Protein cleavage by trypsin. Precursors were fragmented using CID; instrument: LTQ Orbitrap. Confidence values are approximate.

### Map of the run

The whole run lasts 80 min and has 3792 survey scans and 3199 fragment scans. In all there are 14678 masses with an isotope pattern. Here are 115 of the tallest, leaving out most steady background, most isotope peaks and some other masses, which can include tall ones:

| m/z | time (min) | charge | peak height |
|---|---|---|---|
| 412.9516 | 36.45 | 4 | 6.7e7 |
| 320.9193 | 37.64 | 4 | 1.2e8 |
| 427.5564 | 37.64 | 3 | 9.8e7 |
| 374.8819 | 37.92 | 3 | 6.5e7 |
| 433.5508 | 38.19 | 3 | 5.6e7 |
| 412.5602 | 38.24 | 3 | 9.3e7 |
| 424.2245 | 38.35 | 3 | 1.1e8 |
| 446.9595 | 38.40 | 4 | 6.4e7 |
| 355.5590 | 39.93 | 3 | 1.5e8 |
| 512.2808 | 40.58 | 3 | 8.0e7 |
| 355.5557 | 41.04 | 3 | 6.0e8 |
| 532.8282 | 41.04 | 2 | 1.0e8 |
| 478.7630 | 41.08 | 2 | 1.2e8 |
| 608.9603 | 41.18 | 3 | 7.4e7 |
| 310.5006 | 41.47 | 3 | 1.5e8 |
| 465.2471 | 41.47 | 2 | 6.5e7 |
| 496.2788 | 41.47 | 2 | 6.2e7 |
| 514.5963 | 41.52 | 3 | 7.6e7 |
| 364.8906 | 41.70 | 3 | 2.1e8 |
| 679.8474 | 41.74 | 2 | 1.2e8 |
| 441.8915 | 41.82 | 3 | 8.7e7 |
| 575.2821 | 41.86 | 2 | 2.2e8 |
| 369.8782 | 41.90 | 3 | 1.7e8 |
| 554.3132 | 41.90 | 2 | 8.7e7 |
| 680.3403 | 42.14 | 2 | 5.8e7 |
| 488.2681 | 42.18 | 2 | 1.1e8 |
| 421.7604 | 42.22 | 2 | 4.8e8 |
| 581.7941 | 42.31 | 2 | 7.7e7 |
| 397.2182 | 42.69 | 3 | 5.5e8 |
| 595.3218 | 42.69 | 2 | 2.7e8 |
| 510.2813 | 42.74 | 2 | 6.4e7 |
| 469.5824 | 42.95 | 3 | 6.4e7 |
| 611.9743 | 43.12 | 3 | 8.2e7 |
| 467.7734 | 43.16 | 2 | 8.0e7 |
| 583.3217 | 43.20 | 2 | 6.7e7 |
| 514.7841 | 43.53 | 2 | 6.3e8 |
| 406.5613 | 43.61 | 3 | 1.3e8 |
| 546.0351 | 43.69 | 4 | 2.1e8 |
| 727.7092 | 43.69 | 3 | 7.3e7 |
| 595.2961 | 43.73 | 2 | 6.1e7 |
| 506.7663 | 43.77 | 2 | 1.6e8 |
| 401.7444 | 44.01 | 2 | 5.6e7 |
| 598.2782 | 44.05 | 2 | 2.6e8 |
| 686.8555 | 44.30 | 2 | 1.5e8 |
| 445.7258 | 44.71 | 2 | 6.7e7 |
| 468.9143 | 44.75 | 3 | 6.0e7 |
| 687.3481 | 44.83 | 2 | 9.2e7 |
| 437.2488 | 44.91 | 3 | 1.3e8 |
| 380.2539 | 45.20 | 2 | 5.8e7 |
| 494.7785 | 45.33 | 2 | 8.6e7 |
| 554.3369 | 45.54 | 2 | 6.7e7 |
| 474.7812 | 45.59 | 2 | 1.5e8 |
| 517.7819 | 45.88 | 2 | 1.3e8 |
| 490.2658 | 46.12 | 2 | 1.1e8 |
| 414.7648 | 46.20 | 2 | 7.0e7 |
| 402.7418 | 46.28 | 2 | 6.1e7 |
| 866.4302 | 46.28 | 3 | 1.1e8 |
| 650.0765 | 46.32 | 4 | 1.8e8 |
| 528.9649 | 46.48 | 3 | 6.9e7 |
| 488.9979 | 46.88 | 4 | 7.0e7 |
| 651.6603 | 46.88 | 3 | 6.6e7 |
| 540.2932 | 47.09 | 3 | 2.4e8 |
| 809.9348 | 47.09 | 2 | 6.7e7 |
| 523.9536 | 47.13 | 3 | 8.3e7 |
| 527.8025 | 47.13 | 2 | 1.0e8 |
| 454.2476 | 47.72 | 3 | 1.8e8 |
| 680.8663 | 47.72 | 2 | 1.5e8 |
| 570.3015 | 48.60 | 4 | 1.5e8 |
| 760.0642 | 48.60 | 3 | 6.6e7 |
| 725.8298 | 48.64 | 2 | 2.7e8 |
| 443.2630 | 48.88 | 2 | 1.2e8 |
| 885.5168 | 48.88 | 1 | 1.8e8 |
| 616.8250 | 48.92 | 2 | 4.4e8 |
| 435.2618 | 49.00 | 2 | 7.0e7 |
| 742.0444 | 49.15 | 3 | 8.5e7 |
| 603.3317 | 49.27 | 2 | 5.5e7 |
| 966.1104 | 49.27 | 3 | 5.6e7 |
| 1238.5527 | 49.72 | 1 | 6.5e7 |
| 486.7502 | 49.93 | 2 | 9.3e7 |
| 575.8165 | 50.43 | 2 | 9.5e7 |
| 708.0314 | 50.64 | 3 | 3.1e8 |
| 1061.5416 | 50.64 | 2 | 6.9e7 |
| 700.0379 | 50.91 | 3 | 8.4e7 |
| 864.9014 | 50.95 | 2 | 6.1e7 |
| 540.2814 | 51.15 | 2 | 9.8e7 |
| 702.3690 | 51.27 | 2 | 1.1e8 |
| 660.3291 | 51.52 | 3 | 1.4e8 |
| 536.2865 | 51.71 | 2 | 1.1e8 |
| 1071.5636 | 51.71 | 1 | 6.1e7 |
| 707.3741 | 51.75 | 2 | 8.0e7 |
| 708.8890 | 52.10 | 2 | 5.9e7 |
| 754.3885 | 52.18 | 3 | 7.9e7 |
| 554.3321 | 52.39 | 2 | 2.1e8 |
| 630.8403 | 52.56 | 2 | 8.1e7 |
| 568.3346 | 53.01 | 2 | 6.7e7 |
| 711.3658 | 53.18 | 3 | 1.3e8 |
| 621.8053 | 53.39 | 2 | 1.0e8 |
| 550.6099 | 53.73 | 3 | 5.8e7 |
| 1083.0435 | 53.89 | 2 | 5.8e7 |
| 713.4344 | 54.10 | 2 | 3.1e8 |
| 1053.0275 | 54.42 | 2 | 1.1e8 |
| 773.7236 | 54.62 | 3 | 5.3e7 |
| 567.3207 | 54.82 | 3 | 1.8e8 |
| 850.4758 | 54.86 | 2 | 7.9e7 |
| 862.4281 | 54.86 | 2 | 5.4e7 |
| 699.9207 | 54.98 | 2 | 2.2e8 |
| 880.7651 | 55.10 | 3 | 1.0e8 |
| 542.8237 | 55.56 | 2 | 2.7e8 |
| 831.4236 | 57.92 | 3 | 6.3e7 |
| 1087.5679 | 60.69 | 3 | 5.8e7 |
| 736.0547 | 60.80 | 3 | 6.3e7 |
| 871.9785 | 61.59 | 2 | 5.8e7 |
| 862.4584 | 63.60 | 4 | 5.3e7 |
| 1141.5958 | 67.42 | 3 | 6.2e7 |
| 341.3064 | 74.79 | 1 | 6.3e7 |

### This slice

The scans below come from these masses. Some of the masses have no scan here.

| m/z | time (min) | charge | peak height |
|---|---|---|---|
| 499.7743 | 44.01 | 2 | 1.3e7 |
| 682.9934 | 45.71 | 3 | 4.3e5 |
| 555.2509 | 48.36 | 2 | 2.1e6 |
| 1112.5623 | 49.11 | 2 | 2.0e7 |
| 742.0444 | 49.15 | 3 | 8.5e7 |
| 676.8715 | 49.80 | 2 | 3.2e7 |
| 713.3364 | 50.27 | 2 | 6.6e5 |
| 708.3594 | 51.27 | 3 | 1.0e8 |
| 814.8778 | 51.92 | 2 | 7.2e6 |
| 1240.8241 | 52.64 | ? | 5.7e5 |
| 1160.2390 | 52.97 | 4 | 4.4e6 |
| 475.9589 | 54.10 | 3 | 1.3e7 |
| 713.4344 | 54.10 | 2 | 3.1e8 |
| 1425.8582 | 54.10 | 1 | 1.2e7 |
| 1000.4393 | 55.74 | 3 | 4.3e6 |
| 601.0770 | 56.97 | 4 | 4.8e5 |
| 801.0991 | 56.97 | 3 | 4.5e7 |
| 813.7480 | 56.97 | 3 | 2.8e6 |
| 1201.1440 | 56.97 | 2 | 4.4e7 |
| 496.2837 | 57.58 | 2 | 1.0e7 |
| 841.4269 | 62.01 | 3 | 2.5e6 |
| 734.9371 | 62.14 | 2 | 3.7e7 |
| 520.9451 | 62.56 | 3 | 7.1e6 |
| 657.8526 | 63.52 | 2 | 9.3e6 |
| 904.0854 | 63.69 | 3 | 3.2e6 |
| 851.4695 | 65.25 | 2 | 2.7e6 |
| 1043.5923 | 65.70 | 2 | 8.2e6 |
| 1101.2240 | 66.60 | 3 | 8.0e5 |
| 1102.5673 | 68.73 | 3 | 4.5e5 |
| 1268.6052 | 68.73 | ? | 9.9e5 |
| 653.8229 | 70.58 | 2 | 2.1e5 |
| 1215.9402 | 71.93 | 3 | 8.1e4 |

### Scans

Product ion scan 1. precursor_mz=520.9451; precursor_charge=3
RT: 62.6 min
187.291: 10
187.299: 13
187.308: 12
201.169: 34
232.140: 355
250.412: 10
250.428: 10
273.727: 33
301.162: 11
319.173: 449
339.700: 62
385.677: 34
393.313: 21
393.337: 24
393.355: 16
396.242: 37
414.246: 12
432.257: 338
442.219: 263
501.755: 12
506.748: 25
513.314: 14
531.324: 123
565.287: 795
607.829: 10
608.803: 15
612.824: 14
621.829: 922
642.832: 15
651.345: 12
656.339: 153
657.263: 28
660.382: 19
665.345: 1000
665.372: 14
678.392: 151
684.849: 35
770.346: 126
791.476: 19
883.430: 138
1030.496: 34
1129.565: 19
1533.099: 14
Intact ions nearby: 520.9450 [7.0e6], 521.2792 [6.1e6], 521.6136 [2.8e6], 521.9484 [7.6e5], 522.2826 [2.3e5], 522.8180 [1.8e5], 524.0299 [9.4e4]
Best match: EQFLDHLLDRFK
ID confidence: 0.60
Other candidates: another sequence or form [0.40]
Explained peaks: y5+ at 678.392 | y5++ at 339.700 | y6+ +L at 791.476 | y6++ at 396.242 | b6+ at 770.346 | b6++ at 385.677 | b7+ +L at 883.430 | b7++ at 442.219 | y5-H2O+ at 660.382

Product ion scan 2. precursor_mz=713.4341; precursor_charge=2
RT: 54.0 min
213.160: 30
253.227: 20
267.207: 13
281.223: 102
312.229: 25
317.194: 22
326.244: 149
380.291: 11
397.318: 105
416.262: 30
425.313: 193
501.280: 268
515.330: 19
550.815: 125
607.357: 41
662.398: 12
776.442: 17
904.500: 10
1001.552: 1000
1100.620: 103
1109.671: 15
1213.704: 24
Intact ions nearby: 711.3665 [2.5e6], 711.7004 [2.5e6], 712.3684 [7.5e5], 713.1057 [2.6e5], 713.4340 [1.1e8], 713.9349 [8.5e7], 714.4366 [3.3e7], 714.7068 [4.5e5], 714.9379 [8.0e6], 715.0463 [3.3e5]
Best match: VLIVPQNFVVAAR
ID confidence: 0.99
Explained peaks: y3+ +AAR at 317.194 | y4+ +V at 416.262 | y5+ +V at 515.330 | y6+ +F at 662.398 | y7+ +N at 776.442 | y8+ +Q at 904.500 | y9+ +P at 1001.552 | y9++ at 501.280 | y10+ +V at 1100.620 | y10++ at 550.815 | y11+ +I at 1213.704 | y11++ at 607.357 | b2+ +VL at 213.160 | b3+ +I at 326.244 | b4+ +V at 425.313 | b10+ at 1109.671 | a4+ at 397.318

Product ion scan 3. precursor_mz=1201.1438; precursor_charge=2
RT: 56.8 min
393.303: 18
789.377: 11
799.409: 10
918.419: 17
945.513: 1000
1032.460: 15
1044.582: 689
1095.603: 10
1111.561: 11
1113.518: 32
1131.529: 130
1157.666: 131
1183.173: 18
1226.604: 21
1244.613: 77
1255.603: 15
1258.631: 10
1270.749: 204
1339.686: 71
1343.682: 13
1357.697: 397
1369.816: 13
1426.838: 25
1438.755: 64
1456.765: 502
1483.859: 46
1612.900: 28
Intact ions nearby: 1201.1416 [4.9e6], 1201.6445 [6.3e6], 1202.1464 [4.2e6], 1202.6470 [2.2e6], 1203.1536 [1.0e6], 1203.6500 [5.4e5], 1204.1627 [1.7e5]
Best match: VFDGELQEGGVLIVPQNFAVAAK
ID confidence: 0.90
Explained peaks: y9+ at 945.513 | y10+ +V at 1044.582 | y11+ +I at 1157.666 | y12+ +L at 1270.749 | y13+ +V at 1369.816 | y14+ +G at 1426.838 | y15+ +G at 1483.859 | y16+ +E at 1612.900 | b7+ at 789.377 | b8+ +E at 918.419 | b10+ +GG at 1032.460 | b11+ +V at 1131.529 | b12+ +L at 1244.613 | b13+ +I at 1357.697 | b14+ +V at 1456.765 | b11-H2O+ at 1113.518 | b12-H2O+ at 1226.604 | b13-H2O+ at 1339.686 | b14-H2O+ at 1438.755

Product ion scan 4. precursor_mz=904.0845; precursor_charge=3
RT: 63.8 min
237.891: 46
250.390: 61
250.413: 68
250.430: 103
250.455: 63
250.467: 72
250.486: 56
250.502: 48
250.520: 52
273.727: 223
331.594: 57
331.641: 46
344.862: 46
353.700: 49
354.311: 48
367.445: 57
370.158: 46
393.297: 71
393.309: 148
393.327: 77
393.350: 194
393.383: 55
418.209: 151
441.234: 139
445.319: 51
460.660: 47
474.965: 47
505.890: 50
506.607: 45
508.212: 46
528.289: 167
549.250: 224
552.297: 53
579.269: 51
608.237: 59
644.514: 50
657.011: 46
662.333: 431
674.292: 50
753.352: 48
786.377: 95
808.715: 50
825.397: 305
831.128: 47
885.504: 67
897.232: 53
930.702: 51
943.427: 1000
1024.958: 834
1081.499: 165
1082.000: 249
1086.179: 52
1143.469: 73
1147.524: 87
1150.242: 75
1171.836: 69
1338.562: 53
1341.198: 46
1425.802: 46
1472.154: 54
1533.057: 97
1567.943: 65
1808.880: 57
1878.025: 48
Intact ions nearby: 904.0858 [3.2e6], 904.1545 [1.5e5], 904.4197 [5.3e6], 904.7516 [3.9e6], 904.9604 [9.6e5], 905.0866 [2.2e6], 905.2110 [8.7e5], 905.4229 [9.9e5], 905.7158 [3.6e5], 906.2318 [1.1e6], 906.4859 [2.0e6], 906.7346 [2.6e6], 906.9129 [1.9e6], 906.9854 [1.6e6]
Best match: [Carbamyl]-GIFGMIYPGC[Carbamidomethyl]PSTFEEPQQPQQR
ID confidence: 0.35
Other candidates: another sequence or form [0.65]
Explained peaks: y4+ at 528.289 | y7++ +PQQ at 441.234 | y13++ at 786.377 | y16++ +PGC[Carbamidomethyl] at 943.427 | y17++ +Y at 1024.958 | y18++ +I at 1081.499 | b4+ at 418.209 | b5+ +M at 549.250 | b6+ +I at 662.333 | b7+ +Y at 825.397 | y18++ isotope at 1082.000

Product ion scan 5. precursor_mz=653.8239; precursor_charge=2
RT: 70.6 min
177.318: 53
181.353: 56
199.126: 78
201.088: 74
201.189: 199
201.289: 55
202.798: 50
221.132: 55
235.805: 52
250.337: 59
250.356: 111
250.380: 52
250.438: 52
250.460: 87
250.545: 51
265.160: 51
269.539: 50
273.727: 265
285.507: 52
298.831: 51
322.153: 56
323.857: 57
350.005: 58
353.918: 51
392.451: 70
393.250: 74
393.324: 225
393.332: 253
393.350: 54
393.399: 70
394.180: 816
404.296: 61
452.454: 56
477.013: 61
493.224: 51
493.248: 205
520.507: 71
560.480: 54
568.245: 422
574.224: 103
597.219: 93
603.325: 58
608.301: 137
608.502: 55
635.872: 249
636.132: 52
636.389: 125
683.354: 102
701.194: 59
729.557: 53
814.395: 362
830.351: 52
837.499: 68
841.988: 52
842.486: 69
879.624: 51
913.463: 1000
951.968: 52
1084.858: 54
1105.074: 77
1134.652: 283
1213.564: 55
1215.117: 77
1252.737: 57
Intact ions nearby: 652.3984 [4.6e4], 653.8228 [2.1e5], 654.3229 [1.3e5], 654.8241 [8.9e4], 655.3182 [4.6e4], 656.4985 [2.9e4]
Best match: not identified

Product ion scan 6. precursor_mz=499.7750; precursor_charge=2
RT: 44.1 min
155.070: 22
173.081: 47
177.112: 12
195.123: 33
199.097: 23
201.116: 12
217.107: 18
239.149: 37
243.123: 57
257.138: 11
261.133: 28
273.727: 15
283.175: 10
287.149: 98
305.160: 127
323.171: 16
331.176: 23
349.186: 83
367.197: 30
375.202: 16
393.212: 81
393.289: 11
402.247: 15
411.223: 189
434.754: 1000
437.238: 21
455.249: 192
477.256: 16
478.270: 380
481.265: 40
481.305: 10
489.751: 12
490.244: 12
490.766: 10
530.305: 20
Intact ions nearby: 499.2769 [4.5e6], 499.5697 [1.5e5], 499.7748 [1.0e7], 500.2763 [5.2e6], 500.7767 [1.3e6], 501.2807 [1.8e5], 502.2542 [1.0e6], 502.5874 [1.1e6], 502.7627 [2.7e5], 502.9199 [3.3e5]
Best match: no reliable match

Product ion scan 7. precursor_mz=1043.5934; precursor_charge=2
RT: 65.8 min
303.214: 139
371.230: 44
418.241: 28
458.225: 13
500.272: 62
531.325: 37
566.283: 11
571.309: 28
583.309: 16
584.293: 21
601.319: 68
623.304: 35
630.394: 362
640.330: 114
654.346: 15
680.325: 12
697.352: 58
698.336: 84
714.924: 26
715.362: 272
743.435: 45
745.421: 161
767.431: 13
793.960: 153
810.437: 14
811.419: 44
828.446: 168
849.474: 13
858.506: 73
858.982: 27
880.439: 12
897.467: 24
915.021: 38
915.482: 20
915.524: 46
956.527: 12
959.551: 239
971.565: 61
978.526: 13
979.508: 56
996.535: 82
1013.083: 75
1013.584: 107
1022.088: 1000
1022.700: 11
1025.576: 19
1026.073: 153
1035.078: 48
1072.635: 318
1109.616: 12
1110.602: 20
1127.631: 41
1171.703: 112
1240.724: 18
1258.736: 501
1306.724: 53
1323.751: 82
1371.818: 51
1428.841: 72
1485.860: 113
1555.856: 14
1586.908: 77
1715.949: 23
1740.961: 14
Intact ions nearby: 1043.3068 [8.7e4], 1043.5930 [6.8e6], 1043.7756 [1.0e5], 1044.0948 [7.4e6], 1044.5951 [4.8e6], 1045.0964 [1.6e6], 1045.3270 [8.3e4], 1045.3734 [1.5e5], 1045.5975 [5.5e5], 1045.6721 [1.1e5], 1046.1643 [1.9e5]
Best match: [Carbamyl]-TLLETGGISVLTLDVLDKR
ID confidence: 0.50
Other candidates: another sequence or form [0.50]
Explained peaks: y2+ +KR at 303.214 | y3+ +D at 418.241 | y4+ +L at 531.325 | y5+ +V at 630.394 | y6+ +D at 745.421 | y7+ +L at 858.506 | y8+ +T at 959.551 | y9+ +L at 1072.635 | y10+ +V at 1171.703 | y11+ +S at 1258.736 | y12+ +I at 1371.818 | y13+ +G at 1428.841 | y13++ at 714.924 | y14+ +G at 1485.860 | y14++ at 743.435 | y15+ +T at 1586.908 | y15++ at 793.960 | y16+ +E at 1715.949 | y17++ +L at 915.021 | y18++ +L at 971.565 | b3+ +[Carbamyl]-TLL at 371.230 | b4+ +E at 500.272 | b5+ +T at 601.319 | b7+ +GG at 715.362 | b8+ +I at 828.446 | b9+ +S at 915.482 | b11+ +VL at 1127.631 | b15+ at 1555.856 | b18++ +LDK at 956.527 | y11-H2O+ at 1240.724 | y16-H2O++ at 849.474 | b5-H2O+ at 583.309 | b6-H2O+ at 640.330 | b7-H2O+ at 697.352 | b8-H2O+ at 810.437 | b9-H2O+ at 897.467 | b10-H2O+ at 996.535 | b11-H2O+ at 1109.616 | b13-H2O+ at 1323.751 | precursor-NH3++ at 1035.078 | y17++ isotope at 915.524

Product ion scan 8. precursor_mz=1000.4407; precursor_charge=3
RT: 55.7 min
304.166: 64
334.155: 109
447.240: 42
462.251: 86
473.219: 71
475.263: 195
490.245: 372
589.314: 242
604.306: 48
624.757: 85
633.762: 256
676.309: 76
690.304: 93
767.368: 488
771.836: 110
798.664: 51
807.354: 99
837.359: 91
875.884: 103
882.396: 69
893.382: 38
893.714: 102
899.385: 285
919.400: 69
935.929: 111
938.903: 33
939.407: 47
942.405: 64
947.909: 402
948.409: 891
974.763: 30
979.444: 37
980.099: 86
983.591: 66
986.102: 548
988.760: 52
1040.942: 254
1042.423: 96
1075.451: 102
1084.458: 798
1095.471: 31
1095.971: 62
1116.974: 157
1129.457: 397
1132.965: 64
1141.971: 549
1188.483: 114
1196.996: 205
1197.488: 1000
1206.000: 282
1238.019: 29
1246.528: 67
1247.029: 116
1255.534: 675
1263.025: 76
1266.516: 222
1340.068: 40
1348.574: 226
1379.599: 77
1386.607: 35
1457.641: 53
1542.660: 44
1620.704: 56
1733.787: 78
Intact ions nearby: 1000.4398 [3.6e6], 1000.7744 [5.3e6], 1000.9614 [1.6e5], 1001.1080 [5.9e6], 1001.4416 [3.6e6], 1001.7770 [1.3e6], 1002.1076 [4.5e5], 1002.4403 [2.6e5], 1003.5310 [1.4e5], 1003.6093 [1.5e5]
Best match: [Carbamyl]-LFWVQDSGEGSHAYIHSC[Carbamidomethyl]DYEGGSVR
ID confidence: 0.75
Other candidates: another sequence or form [0.25]
Explained peaks: y5+ at 475.263 | y6+ +E at 604.306 | y7+ +Y at 767.368 | y8+ +D at 882.396 | y9+ +C[Carbamidomethyl] at 1042.423 | y10+ +S at 1129.457 | y11+ +H at 1266.516 | y11++ at 633.762 | y12+ +I at 1379.599 | y12++ at 690.304 | y13+ +Y at 1542.660 | y13++ at 771.836 | y14++ +A at 807.354 | y15++ +H at 875.884 | y16++ +S at 919.400 | y17++ +G at 947.909 | y19++ +GE at 1040.942 | y20++ +S at 1084.458 | y21++ +D at 1141.971 | y22++ +Q at 1206.000 | y23++ +V at 1255.534 | y23+++ at 837.359 | y24++ +W at 1348.574 | y24+++ at 899.385 | y25+++ +F at 948.409 | b2+ +[Carbamyl]-LF at 304.166 | b3+ +W at 490.245 | b4+ +V at 589.314 | b12+ at 1386.607 | b13+ +A at 1457.641 | b14+ +Y at 1620.704 | b15+ +I at 1733.787 | b16++ +H at 935.929 | b17++ +S at 979.444 | b19++ +C[Carbamidomethyl]D at 1116.974 | b21++ +YE at 1263.025 | y11-H2O++ at 624.757 | y17-H2O++ at 938.903 | y20-H2O++ at 1075.451 | y21-H2O++ at 1132.965 | y22-H2O++ at 1196.996 | y22-NH3++ at 1197.488 | y23-H2O++ at 1246.528 | y23-NH3++ at 1247.029 | y24-NH3++ at 1340.068 | a3+ at 462.251 | internal FW at 334.155 | y17-H2O++ isotope at 939.407

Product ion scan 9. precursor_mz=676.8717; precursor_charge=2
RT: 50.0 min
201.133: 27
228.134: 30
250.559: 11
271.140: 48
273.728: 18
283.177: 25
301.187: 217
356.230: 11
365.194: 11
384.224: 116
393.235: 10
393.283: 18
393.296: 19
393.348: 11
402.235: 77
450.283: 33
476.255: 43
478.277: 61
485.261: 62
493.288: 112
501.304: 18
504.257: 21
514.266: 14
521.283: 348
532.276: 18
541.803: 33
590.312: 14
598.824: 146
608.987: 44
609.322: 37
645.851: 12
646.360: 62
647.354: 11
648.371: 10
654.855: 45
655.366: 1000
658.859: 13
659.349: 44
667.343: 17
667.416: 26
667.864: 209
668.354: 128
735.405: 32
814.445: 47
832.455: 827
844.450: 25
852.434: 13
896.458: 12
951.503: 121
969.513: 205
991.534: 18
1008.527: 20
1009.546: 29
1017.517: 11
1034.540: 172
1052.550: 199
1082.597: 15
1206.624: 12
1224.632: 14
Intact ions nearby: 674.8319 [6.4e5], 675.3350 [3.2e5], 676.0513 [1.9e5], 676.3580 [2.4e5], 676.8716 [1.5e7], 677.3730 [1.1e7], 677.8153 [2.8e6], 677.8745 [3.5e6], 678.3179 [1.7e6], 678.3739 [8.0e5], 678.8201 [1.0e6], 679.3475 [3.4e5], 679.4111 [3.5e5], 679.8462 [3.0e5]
Best match: [Carbamyl]-INLHPSFVTPGK
ID confidence: 0.75
Other candidates: another sequence or form [0.25]
Explained peaks: y3+ +PGK at 301.187 | y4+ +T at 402.235 | y5+ +V at 501.304 | y6+ +F at 648.371 | y7+ +S at 735.405 | y8+ +P at 832.455 | y9+ +H at 969.513 | y9++ at 485.261 | y10+ +L at 1082.597 | y10++ at 541.803 | y11++ +N at 598.824 | b2+ +[Carbamyl]-IN at 271.140 | b3+ +L at 384.224 | b4+ +H at 521.283 | b7+ +PSF at 852.434 | b8+ +V at 951.503 | b8++ at 476.255 | b9+ +T at 1052.550 | b11+ +PG at 1206.624 | y3-H2O+ at 283.177 | y8-H2O+ at 814.445 | y11-NH3++ at 590.312 | b4-NH3+ at 504.257 | b9-H2O+ at 1034.540 | a3+ at 356.230 | a4+ at 493.288 | precursor-H2O++ at 667.864 | precursor-NH3++ at 668.354 | internal NL at 228.134 | internal NLH at 365.194 | internal PSFVT at 532.276

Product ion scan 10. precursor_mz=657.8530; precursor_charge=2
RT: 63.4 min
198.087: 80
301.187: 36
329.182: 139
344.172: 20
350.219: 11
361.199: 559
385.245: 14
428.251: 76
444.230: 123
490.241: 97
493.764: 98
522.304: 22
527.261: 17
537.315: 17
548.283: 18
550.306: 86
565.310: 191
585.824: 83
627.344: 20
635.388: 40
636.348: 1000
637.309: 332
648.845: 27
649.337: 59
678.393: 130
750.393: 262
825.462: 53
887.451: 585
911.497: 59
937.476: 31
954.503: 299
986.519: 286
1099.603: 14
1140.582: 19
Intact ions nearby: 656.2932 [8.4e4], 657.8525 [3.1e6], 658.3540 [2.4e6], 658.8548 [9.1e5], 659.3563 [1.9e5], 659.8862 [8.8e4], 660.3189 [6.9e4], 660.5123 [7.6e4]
Best match: [Carbamyl]-TAIVHLFEWR
ID confidence: 0.90
Explained peaks: y2+ +WR at 361.199 | y3+ +E at 490.241 | y4+ +F at 637.309 | y5+ +L at 750.393 | y6+ +H at 887.451 | y6++ at 444.230 | y7+ +V at 986.519 | y7++ at 493.764 | y8+ +I at 1099.603 | y8++ at 550.306 | y9++ +A at 585.824 | b3+ +[Carbamyl]-TAI at 329.182 | b4+ +V at 428.251 | b5+ +H at 565.310 | b6+ +L at 678.393 | b7+ +F at 825.462 | b8+ +E at 954.503 | b9+ +W at 1140.582 | y2-NH3+ at 344.172 | b2-H2O+ at 198.087 | a3+ at 301.187 | a5+ at 537.315 | precursor-H2O++ at 648.845 | precursor-NH3++ at 649.337 | internal IVH at 350.219 | internal HLFE at 527.261

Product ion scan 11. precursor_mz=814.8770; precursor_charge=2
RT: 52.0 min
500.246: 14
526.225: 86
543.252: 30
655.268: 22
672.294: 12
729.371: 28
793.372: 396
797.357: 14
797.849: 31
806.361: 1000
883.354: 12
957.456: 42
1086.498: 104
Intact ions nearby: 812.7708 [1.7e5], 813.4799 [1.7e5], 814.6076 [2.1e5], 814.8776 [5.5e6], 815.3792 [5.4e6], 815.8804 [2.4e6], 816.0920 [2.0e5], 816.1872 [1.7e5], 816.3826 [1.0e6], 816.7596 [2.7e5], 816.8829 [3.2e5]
Best match: [Carbamyl]-VREDENNPFYFR
ID confidence: 0.35
Other candidates: another sequence or form [0.65]
Explained peaks: y5+ at 729.371 | y7+ +NN at 957.456 | y8+ +E at 1086.498 | b4+ at 543.252 | b5+ +E at 672.294 | b4-NH3+ at 526.225 | b5-NH3+ at 655.268 | b7-NH3+ at 883.354 | precursor-NH3++ at 806.361

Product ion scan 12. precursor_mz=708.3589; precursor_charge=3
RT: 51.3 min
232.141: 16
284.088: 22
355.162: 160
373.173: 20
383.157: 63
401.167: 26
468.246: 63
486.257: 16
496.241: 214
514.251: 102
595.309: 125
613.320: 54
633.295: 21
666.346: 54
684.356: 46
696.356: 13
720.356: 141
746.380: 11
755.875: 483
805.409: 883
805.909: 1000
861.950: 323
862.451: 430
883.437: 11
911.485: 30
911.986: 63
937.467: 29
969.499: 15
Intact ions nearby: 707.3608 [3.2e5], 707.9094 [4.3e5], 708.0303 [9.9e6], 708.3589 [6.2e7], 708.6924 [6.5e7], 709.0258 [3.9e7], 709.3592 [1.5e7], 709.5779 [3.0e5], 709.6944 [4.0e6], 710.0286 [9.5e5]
Best match: unknown

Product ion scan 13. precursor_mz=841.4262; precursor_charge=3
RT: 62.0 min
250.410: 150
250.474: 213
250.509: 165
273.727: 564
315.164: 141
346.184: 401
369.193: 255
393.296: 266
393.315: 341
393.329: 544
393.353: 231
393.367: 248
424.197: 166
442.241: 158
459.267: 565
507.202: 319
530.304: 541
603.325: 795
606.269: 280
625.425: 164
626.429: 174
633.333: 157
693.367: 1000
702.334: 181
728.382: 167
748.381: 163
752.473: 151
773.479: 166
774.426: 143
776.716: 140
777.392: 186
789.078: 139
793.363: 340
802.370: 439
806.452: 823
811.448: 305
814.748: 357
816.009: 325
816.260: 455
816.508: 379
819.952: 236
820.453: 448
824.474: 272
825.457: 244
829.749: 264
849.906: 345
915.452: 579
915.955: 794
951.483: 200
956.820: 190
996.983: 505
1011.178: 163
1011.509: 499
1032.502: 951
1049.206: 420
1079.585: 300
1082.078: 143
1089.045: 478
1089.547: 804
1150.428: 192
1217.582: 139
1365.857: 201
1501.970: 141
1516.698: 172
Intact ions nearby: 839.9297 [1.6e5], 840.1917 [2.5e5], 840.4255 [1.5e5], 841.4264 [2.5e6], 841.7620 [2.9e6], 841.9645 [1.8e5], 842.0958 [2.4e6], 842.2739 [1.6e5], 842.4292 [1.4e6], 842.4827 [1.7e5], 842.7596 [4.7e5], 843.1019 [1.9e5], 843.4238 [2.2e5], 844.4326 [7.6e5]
Best match: [Carbamyl]-NAMFVPHYTLNANSIIYALNGR
ID confidence: 0.70
Other candidates: another sequence or form [0.30]
Explained peaks: y3+ +NGR at 346.184 | y4+ +L at 459.267 | y5+ +A at 530.304 | y6+ +Y at 693.367 | y7+ +I at 806.452 | y19++ at 1082.078 | y21+++ +AM at 789.078 | b4+ at 507.202 | b5+ +V at 606.269 | b10+ at 1217.582 | b13+ +NAN at 1516.698 | b14++ +S at 802.370 | b16++ +II at 915.452 | b17++ +Y at 996.983 | b18++ +A at 1032.502 | b19++ +L at 1089.045 | y4-NH3+ at 442.241 | b14-H2O++ at 793.363 | b15-H2O++ at 849.906 | internal NSI at 315.164 | b16++ isotope at 915.955 | b19++ isotope at 1089.547

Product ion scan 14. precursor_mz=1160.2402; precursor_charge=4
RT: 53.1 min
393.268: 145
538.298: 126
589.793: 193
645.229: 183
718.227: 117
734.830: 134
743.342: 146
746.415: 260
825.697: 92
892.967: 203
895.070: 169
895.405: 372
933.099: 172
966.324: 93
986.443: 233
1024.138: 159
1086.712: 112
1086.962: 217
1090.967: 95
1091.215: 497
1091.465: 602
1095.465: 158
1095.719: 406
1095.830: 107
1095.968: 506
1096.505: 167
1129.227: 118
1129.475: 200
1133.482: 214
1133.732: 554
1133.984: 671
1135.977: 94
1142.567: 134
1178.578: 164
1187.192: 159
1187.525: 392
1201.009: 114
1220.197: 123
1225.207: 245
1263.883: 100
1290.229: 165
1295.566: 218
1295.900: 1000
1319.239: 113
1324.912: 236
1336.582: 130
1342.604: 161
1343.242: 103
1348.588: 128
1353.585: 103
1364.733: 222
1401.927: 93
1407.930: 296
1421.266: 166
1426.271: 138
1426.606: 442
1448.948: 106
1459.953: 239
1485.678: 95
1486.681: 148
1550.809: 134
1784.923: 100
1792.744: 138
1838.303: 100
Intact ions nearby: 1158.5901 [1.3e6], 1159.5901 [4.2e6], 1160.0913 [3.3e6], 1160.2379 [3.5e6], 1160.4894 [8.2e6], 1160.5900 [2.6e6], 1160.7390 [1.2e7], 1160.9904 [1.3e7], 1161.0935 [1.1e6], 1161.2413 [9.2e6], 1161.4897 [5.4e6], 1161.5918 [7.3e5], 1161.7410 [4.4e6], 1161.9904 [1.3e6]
Best match: TC[Carbamidomethyl]TGC[Carbamidomethyl]SSPDNGGC[Carbamidomethyl]SQIC[Carbamidomethyl]LPLRPGSWEC[Carbamidomethyl]DC[Carbamidomethyl]FPGYDLQSDRK
ID confidence: 0.60
Other candidates: another sequence or form [0.40]
Explained peaks: y6+ at 746.415 | y10+ at 1178.578 | y10++ at 589.793 | y12+ +C[Carbamidomethyl]F at 1485.678 | y12++ at 743.342 | y22+++ at 895.070 | y33+++ at 1295.566 | y35+++ +SS at 1353.585 | b9+ at 966.324 | y12-NH3++ at 734.830 | b22-H2O++ at 1201.009 | y22+++ isotope at 895.405 | y12+ isotope at 1486.681

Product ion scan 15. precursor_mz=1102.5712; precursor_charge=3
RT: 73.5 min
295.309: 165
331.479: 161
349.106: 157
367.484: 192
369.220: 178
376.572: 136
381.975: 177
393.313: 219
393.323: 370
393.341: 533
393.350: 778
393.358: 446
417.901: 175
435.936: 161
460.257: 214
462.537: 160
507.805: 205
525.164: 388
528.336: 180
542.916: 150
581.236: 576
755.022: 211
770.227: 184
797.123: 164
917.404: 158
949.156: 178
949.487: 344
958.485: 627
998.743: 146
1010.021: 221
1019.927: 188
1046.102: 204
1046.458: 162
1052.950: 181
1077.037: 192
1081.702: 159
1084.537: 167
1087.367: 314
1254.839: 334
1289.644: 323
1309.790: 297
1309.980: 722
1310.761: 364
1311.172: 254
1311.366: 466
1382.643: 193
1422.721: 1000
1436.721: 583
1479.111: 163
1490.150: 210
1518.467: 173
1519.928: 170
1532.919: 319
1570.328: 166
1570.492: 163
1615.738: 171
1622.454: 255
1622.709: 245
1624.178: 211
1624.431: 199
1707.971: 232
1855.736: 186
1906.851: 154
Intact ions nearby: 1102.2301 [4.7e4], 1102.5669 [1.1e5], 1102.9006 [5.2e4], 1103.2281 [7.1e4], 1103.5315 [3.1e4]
Best match: no peptide assigned

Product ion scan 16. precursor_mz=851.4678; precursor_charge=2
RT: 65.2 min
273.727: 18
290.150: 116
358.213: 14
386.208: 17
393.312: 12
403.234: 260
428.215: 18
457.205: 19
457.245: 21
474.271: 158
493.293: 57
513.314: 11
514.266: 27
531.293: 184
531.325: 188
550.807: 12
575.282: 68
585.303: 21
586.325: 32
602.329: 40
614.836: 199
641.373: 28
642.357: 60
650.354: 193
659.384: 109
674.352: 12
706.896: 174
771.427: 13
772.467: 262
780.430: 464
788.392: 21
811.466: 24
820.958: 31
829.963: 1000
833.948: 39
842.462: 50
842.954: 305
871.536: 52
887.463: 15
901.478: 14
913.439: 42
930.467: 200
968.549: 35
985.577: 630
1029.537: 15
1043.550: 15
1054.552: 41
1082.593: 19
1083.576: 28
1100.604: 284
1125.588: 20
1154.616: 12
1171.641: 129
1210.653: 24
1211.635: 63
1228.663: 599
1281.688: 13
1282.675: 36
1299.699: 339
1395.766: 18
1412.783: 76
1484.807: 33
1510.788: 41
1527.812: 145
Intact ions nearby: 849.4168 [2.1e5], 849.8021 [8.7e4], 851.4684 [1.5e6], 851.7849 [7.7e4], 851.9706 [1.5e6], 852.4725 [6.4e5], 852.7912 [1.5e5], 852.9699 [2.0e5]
Best match: LGLKEEEMLQKLDR
ID confidence: 0.90
Explained peaks: y2+ +DR at 290.150 | y3+ +L at 403.234 | y4+ +K at 531.325 | y5+ +Q at 659.384 | y6+ +L at 772.467 | b8+ at 930.467 | b9+ +L at 1043.550 | b11+ +QK at 1299.699 | b11++ at 650.354 | b12+ +L at 1412.783 | b12++ at 706.896 | b13+ +D at 1527.812 | y3-NH3+ at 386.208 | y4-H2O+ at 513.314 | y5-H2O+ at 641.373 | y5-NH3+ at 642.357 | b8-NH3+ at 913.439 | b11-H2O+ at 1281.688 | b11-NH3+ at 1282.675 | b12-NH3+ at 1395.766 | b13-NH3+ at 1510.788 | precursor-H2O++ at 842.462 | precursor-NH3++ at 842.954

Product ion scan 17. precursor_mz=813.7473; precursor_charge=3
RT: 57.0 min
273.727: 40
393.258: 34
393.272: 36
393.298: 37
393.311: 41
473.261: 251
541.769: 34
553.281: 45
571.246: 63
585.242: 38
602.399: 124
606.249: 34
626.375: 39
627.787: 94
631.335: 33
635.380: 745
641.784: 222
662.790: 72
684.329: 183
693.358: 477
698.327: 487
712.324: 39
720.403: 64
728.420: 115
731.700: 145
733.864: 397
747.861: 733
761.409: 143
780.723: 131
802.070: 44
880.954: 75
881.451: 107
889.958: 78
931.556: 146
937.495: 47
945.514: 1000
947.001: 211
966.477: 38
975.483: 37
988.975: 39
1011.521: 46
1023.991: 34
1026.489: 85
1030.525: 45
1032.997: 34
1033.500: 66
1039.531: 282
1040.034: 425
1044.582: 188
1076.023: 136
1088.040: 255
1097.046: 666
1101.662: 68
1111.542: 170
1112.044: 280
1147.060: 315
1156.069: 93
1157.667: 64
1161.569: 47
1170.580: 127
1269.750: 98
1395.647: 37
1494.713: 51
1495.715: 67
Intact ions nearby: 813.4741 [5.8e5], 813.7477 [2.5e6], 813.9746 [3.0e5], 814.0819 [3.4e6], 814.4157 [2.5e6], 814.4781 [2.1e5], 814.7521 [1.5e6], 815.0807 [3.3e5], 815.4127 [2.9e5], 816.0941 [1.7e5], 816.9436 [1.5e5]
Best match: VFDGELQEGGVLIVPQNFAVAAK and a calcium ion in place of two protons (+37.947 Da), position not fixed by the fragments
ID confidence: 0.40
Other candidates: another sequence or form [0.60]
Explained peaks: y7+ at 720.403 | y9+ +PQ at 945.514 | y9++ at 473.261 | y10+ +V at 1044.582 | y11+ +I at 1157.667 | y17++ at 889.958 | y20++ +GEL at 1039.531 | y20+++ at 693.358 | y21++ +D at 1097.046 | y21+++ at 731.700 | y22++ +F at 1170.580 | y22+++ at 780.723 | b13+ at 1395.647 | b14+ +V at 1494.713 | y17-H2O++ at 880.954 | y17-NH3++ at 881.451 | y18-H2O++ at 937.495 | y20-H2O++ at 1030.525 | y21-H2O++ at 1088.040 | y22-H2O++ at 1161.569 | y20++ isotope at 1040.034 | b14+ isotope at 1495.715

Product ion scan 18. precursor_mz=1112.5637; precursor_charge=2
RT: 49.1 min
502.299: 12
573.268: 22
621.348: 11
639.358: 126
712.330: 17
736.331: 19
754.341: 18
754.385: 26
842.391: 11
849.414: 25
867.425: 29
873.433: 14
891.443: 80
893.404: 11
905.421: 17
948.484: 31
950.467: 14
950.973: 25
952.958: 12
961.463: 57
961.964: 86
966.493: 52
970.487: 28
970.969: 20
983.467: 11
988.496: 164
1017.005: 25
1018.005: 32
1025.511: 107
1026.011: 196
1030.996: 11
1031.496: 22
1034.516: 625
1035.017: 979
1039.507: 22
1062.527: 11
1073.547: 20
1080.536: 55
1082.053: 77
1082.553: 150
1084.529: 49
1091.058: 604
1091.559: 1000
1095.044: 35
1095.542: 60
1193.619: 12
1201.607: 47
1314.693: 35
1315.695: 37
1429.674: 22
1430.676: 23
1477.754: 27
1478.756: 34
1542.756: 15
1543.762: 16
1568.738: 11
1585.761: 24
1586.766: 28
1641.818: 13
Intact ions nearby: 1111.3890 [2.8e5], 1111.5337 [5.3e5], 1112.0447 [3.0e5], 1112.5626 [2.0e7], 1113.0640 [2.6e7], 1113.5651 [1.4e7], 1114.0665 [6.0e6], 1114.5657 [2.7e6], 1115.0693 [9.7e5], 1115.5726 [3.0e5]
Best match: [Carbamyl]-IPAGTTYYLVNPHDHQNLK
ID confidence: 0.90
Explained peaks: y4+ at 502.299 | y5+ +H at 639.358 | y6+ +D at 754.385 | y7+ +H at 891.443 | y8+ +P at 988.496 | y10+ +VN at 1201.607 | y11+ +L at 1314.693 | y12+ +Y at 1477.754 | y16++ at 950.467 | y18++ +PA at 1034.516 | b14+ at 1585.761 | b18++ at 1039.507 | y7-H2O+ at 873.433 | y8-H2O+ at 970.487 | y9-H2O+ at 1084.529 | y18-H2O++ at 1025.511 | y18-NH3++ at 1026.011 | b14-NH3+ at 1568.738 | b18-NH3++ at 1030.996 | y16++ isotope at 950.973 | b18-NH3++ isotope at 1031.496 | y18++ isotope at 1035.017 | y11+ isotope at 1315.695 | y12+ isotope at 1478.756 | b14+ isotope at 1586.766

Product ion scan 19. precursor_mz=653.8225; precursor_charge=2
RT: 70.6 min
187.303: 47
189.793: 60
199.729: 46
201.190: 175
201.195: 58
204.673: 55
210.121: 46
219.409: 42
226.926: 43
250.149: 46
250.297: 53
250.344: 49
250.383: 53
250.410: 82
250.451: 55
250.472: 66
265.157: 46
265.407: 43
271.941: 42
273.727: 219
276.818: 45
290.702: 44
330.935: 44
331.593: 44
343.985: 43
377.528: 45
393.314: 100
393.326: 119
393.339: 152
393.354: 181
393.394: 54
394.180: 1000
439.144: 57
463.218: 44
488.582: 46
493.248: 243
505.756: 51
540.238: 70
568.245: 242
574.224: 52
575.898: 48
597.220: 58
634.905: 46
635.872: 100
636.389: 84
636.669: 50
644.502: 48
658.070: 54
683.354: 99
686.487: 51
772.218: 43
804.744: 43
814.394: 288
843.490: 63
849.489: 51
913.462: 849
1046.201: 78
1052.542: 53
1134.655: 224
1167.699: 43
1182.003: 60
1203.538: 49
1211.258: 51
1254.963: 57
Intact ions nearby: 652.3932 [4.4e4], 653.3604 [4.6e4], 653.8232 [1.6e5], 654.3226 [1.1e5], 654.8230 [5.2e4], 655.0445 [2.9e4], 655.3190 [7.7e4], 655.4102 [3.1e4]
Best match: no reliable match

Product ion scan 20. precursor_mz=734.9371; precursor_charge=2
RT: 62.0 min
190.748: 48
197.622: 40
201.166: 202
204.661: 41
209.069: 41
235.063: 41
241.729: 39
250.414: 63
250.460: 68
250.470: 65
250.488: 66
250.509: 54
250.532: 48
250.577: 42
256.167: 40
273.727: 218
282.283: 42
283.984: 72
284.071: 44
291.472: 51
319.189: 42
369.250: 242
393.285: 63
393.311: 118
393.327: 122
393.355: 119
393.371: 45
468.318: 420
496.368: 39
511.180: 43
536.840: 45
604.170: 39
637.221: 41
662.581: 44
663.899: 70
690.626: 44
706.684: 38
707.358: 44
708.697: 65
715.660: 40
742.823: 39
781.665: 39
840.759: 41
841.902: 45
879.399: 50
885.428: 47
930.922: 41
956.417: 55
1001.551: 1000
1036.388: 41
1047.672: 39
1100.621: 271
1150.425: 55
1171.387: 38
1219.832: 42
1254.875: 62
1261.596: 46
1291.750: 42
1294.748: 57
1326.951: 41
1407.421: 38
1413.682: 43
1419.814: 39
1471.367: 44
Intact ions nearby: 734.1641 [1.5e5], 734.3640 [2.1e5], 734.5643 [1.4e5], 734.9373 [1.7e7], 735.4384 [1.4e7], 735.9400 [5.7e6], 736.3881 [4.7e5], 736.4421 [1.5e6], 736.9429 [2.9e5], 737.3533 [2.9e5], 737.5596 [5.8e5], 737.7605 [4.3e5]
Best match: [Carbamyl]-VLIVPQNFVVAAR
ID confidence: 0.35
Other candidates: another sequence or form [0.65]
Explained peaks: y9+ at 1001.551 | y10+ +V at 1100.621 | y12++ +LI at 663.899 | b2+ +[Carbamyl]-VL at 256.167 | b3+ +I at 369.250 | b4+ +V at 468.318 | b12+ at 1294.748

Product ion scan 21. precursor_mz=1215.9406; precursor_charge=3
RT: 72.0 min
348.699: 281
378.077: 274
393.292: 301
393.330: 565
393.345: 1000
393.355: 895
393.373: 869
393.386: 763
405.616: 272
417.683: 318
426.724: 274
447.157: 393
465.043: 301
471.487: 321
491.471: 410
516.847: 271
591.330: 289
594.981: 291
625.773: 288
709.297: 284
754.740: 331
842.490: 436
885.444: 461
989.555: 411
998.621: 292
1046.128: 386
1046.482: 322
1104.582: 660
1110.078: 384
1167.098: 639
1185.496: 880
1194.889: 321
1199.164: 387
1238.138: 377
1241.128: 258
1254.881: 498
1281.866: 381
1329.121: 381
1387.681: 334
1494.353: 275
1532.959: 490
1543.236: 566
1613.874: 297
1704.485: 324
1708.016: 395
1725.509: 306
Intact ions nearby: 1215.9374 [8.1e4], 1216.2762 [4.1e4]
Best match: HNIGQTSSPDIYNPQAGSVTTATSLDFPALSWLR at M+1
ID confidence: 0.35
Other candidates: HNIGQTSSPDIYNPQ[Deamidated]AGSVTTATSLDFPALSWLR [0.15]; another sequence or form [0.50]
Either deamidation, or the instrument picked a heavier isotope.
Explained peaks (top candidate): y7+ at 842.490 | y8+ +F at 989.555 | y9+ +D at 1104.582

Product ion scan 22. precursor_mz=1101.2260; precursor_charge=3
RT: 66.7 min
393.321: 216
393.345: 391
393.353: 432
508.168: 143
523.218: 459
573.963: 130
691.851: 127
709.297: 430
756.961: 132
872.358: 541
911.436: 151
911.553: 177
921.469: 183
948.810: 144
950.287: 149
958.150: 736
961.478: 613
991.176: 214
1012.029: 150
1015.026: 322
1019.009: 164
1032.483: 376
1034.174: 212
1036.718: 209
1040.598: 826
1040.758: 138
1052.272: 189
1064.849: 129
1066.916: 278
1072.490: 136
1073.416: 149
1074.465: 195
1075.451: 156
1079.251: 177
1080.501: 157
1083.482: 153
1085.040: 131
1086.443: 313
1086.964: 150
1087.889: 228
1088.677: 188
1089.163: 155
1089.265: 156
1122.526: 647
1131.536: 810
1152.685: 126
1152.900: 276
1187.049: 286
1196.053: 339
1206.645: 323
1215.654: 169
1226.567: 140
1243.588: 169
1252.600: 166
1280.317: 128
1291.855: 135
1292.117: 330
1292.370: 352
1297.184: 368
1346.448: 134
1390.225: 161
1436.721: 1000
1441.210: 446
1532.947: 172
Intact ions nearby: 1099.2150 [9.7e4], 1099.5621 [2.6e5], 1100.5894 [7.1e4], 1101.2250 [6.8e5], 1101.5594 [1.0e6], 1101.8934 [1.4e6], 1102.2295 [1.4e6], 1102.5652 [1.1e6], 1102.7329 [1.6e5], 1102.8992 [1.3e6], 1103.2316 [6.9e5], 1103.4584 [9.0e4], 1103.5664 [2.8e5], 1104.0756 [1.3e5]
Best match: VLIASSNLLEPSGITIDYLTDTLYWC[Carbamidomethyl]DTK
ID confidence: 0.60
Other candidates: another sequence or form [0.40]
Explained peaks: y4+ at 523.218 | y5+ +W at 709.297 | y6+ +Y at 872.358 | y19++ at 1131.536 | y20++ +E at 1196.053 | y21++ +L at 1252.600 | b9+ at 911.553 | b10+ +E at 1040.598 | y19-H2O++ at 1122.526 | y20-H2O++ at 1187.049 | y21-H2O++ at 1243.588

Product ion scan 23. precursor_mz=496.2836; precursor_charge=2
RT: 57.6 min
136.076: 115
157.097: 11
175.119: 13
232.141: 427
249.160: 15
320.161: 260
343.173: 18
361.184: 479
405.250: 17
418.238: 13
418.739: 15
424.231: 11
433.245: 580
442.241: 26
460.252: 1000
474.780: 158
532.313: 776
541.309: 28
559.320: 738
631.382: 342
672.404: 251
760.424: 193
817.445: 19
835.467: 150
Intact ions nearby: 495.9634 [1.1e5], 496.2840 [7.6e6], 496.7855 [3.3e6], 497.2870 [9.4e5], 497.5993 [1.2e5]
Best match: not identified

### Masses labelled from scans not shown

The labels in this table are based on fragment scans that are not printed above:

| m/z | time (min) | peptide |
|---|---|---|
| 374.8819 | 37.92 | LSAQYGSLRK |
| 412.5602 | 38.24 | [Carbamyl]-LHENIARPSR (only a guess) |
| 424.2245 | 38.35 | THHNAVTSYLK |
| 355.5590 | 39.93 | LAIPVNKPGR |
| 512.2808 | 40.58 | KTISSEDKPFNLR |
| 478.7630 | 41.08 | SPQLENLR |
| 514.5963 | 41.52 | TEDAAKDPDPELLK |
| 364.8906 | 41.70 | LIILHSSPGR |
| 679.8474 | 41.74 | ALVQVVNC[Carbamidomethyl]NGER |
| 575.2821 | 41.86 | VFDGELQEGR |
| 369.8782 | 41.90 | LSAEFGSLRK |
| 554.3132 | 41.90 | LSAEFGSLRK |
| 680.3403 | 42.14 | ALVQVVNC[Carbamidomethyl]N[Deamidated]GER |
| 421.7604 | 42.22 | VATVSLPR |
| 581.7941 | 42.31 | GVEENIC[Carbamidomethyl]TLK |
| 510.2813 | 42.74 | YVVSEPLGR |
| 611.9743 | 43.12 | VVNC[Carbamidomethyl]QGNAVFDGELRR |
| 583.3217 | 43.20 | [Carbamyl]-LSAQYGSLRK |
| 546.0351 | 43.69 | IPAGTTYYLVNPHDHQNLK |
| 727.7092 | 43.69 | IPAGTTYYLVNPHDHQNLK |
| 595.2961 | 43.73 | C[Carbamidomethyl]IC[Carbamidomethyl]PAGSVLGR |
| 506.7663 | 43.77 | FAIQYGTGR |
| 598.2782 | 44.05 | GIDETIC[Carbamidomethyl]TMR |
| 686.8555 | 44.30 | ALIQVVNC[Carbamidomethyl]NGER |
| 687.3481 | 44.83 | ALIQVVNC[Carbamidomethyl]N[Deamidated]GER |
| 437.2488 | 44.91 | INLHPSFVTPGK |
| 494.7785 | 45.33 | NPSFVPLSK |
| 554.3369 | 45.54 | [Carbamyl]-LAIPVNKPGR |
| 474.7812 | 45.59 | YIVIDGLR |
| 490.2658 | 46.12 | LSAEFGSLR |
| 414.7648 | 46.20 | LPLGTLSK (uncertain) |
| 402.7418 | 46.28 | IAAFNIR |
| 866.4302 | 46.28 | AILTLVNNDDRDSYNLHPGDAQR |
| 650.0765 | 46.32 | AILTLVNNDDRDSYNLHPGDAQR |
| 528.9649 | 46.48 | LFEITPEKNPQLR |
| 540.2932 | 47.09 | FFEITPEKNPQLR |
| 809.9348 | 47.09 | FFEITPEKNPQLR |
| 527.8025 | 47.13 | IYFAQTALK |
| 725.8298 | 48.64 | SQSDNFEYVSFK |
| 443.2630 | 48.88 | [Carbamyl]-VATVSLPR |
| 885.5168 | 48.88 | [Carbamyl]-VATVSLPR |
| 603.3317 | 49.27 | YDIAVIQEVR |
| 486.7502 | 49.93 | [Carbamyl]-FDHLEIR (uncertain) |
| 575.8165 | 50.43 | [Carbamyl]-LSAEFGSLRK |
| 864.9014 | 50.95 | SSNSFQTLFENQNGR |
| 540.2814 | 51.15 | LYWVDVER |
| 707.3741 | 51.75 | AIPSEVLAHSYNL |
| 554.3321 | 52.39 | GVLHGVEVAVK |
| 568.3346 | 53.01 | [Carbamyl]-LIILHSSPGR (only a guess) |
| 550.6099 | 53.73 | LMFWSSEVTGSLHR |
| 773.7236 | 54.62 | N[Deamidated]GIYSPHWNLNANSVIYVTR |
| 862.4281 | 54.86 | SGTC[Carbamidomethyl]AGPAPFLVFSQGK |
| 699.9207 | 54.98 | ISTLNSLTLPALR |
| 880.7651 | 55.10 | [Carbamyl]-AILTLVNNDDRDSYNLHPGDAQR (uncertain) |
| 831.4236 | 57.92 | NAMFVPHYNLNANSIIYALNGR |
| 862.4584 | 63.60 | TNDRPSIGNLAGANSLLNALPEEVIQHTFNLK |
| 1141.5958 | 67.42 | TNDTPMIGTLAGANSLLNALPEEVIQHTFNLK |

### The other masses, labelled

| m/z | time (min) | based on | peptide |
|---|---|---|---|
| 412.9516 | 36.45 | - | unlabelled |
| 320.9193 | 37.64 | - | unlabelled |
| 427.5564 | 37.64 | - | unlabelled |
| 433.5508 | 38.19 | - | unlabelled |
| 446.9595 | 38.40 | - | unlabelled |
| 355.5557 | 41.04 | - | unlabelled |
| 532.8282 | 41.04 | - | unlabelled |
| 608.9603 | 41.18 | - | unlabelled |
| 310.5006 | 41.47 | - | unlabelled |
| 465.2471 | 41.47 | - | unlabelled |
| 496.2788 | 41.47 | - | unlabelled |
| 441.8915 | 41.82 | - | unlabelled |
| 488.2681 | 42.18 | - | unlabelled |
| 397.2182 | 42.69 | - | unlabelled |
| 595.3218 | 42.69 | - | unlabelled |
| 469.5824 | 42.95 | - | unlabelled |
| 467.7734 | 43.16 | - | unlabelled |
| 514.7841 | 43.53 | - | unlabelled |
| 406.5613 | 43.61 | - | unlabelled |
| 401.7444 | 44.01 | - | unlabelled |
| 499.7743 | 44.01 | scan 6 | unlabelled |
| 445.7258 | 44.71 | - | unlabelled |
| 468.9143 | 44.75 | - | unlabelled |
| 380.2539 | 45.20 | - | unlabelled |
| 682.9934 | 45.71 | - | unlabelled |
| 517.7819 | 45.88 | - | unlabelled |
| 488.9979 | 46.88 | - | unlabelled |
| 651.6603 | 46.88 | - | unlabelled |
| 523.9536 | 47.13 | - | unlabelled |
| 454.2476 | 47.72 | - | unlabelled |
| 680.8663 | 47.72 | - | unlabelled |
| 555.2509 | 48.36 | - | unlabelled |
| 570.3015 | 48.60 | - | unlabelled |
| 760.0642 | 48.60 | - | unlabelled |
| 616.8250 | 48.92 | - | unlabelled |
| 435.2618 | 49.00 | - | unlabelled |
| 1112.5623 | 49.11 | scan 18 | [Carbamyl]-IPAGTTYYLVNPHDHQNLK |
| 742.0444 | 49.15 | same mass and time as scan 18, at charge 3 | [Carbamyl]-IPAGTTYYLVNPHDHQNLK |
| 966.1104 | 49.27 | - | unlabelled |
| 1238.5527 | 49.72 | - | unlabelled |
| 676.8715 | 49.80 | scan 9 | [Carbamyl]-INLHPSFVTPGK (uncertain) |
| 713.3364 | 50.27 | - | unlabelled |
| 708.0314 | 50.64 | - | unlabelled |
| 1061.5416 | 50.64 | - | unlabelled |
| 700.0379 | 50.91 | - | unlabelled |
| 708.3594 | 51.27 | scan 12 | unlabelled |
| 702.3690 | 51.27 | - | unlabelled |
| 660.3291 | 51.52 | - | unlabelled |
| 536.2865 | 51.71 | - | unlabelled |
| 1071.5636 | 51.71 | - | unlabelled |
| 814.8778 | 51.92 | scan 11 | [Carbamyl]-VREDENNPFYFR (only a guess) |
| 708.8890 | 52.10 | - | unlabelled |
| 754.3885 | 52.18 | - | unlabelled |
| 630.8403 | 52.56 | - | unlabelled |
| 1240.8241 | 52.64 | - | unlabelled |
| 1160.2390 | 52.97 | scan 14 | TC[Carbamidomethyl]TGC[Carbamidomethyl]SSPDNGGC[Carbamidomethyl]SQIC[Carbamidomethyl]LPLRPGSWEC[Carbamidomethyl]DC[Carbamidomethyl]FPGYDLQSDRK (uncertain) |
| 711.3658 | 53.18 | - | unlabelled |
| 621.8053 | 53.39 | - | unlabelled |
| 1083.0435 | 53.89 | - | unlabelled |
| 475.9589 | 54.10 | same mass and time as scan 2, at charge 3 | VLIVPQNFVVAAR |
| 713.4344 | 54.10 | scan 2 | VLIVPQNFVVAAR |
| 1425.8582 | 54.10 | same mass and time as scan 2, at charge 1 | VLIVPQNFVVAAR |
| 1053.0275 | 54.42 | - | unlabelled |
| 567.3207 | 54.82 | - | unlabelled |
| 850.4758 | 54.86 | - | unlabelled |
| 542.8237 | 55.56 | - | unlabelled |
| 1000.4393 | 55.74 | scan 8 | [Carbamyl]-LFWVQDSGEGSHAYIHSC[Carbamidomethyl]DYEGGSVR (uncertain) |
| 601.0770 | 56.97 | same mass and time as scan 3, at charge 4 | VFDGELQEGGVLIVPQNFAVAAK |
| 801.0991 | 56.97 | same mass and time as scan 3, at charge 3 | VFDGELQEGGVLIVPQNFAVAAK |
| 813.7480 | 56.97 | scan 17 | VFDGELQEGGVLIVPQNFAVAAK with a calcium ion in place of two protons (+37.947 Da); the site is not settled (only a guess) |
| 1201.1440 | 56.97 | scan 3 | VFDGELQEGGVLIVPQNFAVAAK |
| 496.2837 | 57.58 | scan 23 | unlabelled |
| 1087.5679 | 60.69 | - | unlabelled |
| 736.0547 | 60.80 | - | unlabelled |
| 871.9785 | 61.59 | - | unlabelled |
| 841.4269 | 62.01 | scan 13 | [Carbamyl]-NAMFVPHYTLNANSIIYALNGR (uncertain) |
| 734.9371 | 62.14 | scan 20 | [Carbamyl]-VLIVPQNFVVAAR (only a guess) |
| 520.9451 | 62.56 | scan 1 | EQFLDHLLDRFK (uncertain) |
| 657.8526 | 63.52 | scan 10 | [Carbamyl]-TAIVHLFEWR |
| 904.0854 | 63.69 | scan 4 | [Carbamyl]-GIFGMIYPGC[Carbamidomethyl]PSTFEEPQQPQQR (only a guess) |
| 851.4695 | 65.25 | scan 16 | LGLKEEEMLQKLDR |
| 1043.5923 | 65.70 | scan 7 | [Carbamyl]-TLLETGGISVLTLDVLDKR (uncertain) |
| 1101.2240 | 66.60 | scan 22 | VLIASSNLLEPSGITIDYLTDTLYWC[Carbamidomethyl]DTK (uncertain) |
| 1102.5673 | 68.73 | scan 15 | unlabelled |
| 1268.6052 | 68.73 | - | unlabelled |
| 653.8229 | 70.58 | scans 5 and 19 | unlabelled |
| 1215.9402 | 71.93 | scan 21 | HNIGQTSSPDIYNPQAGSVTTATSLDFPALSWLR at M+1 (only a guess) |
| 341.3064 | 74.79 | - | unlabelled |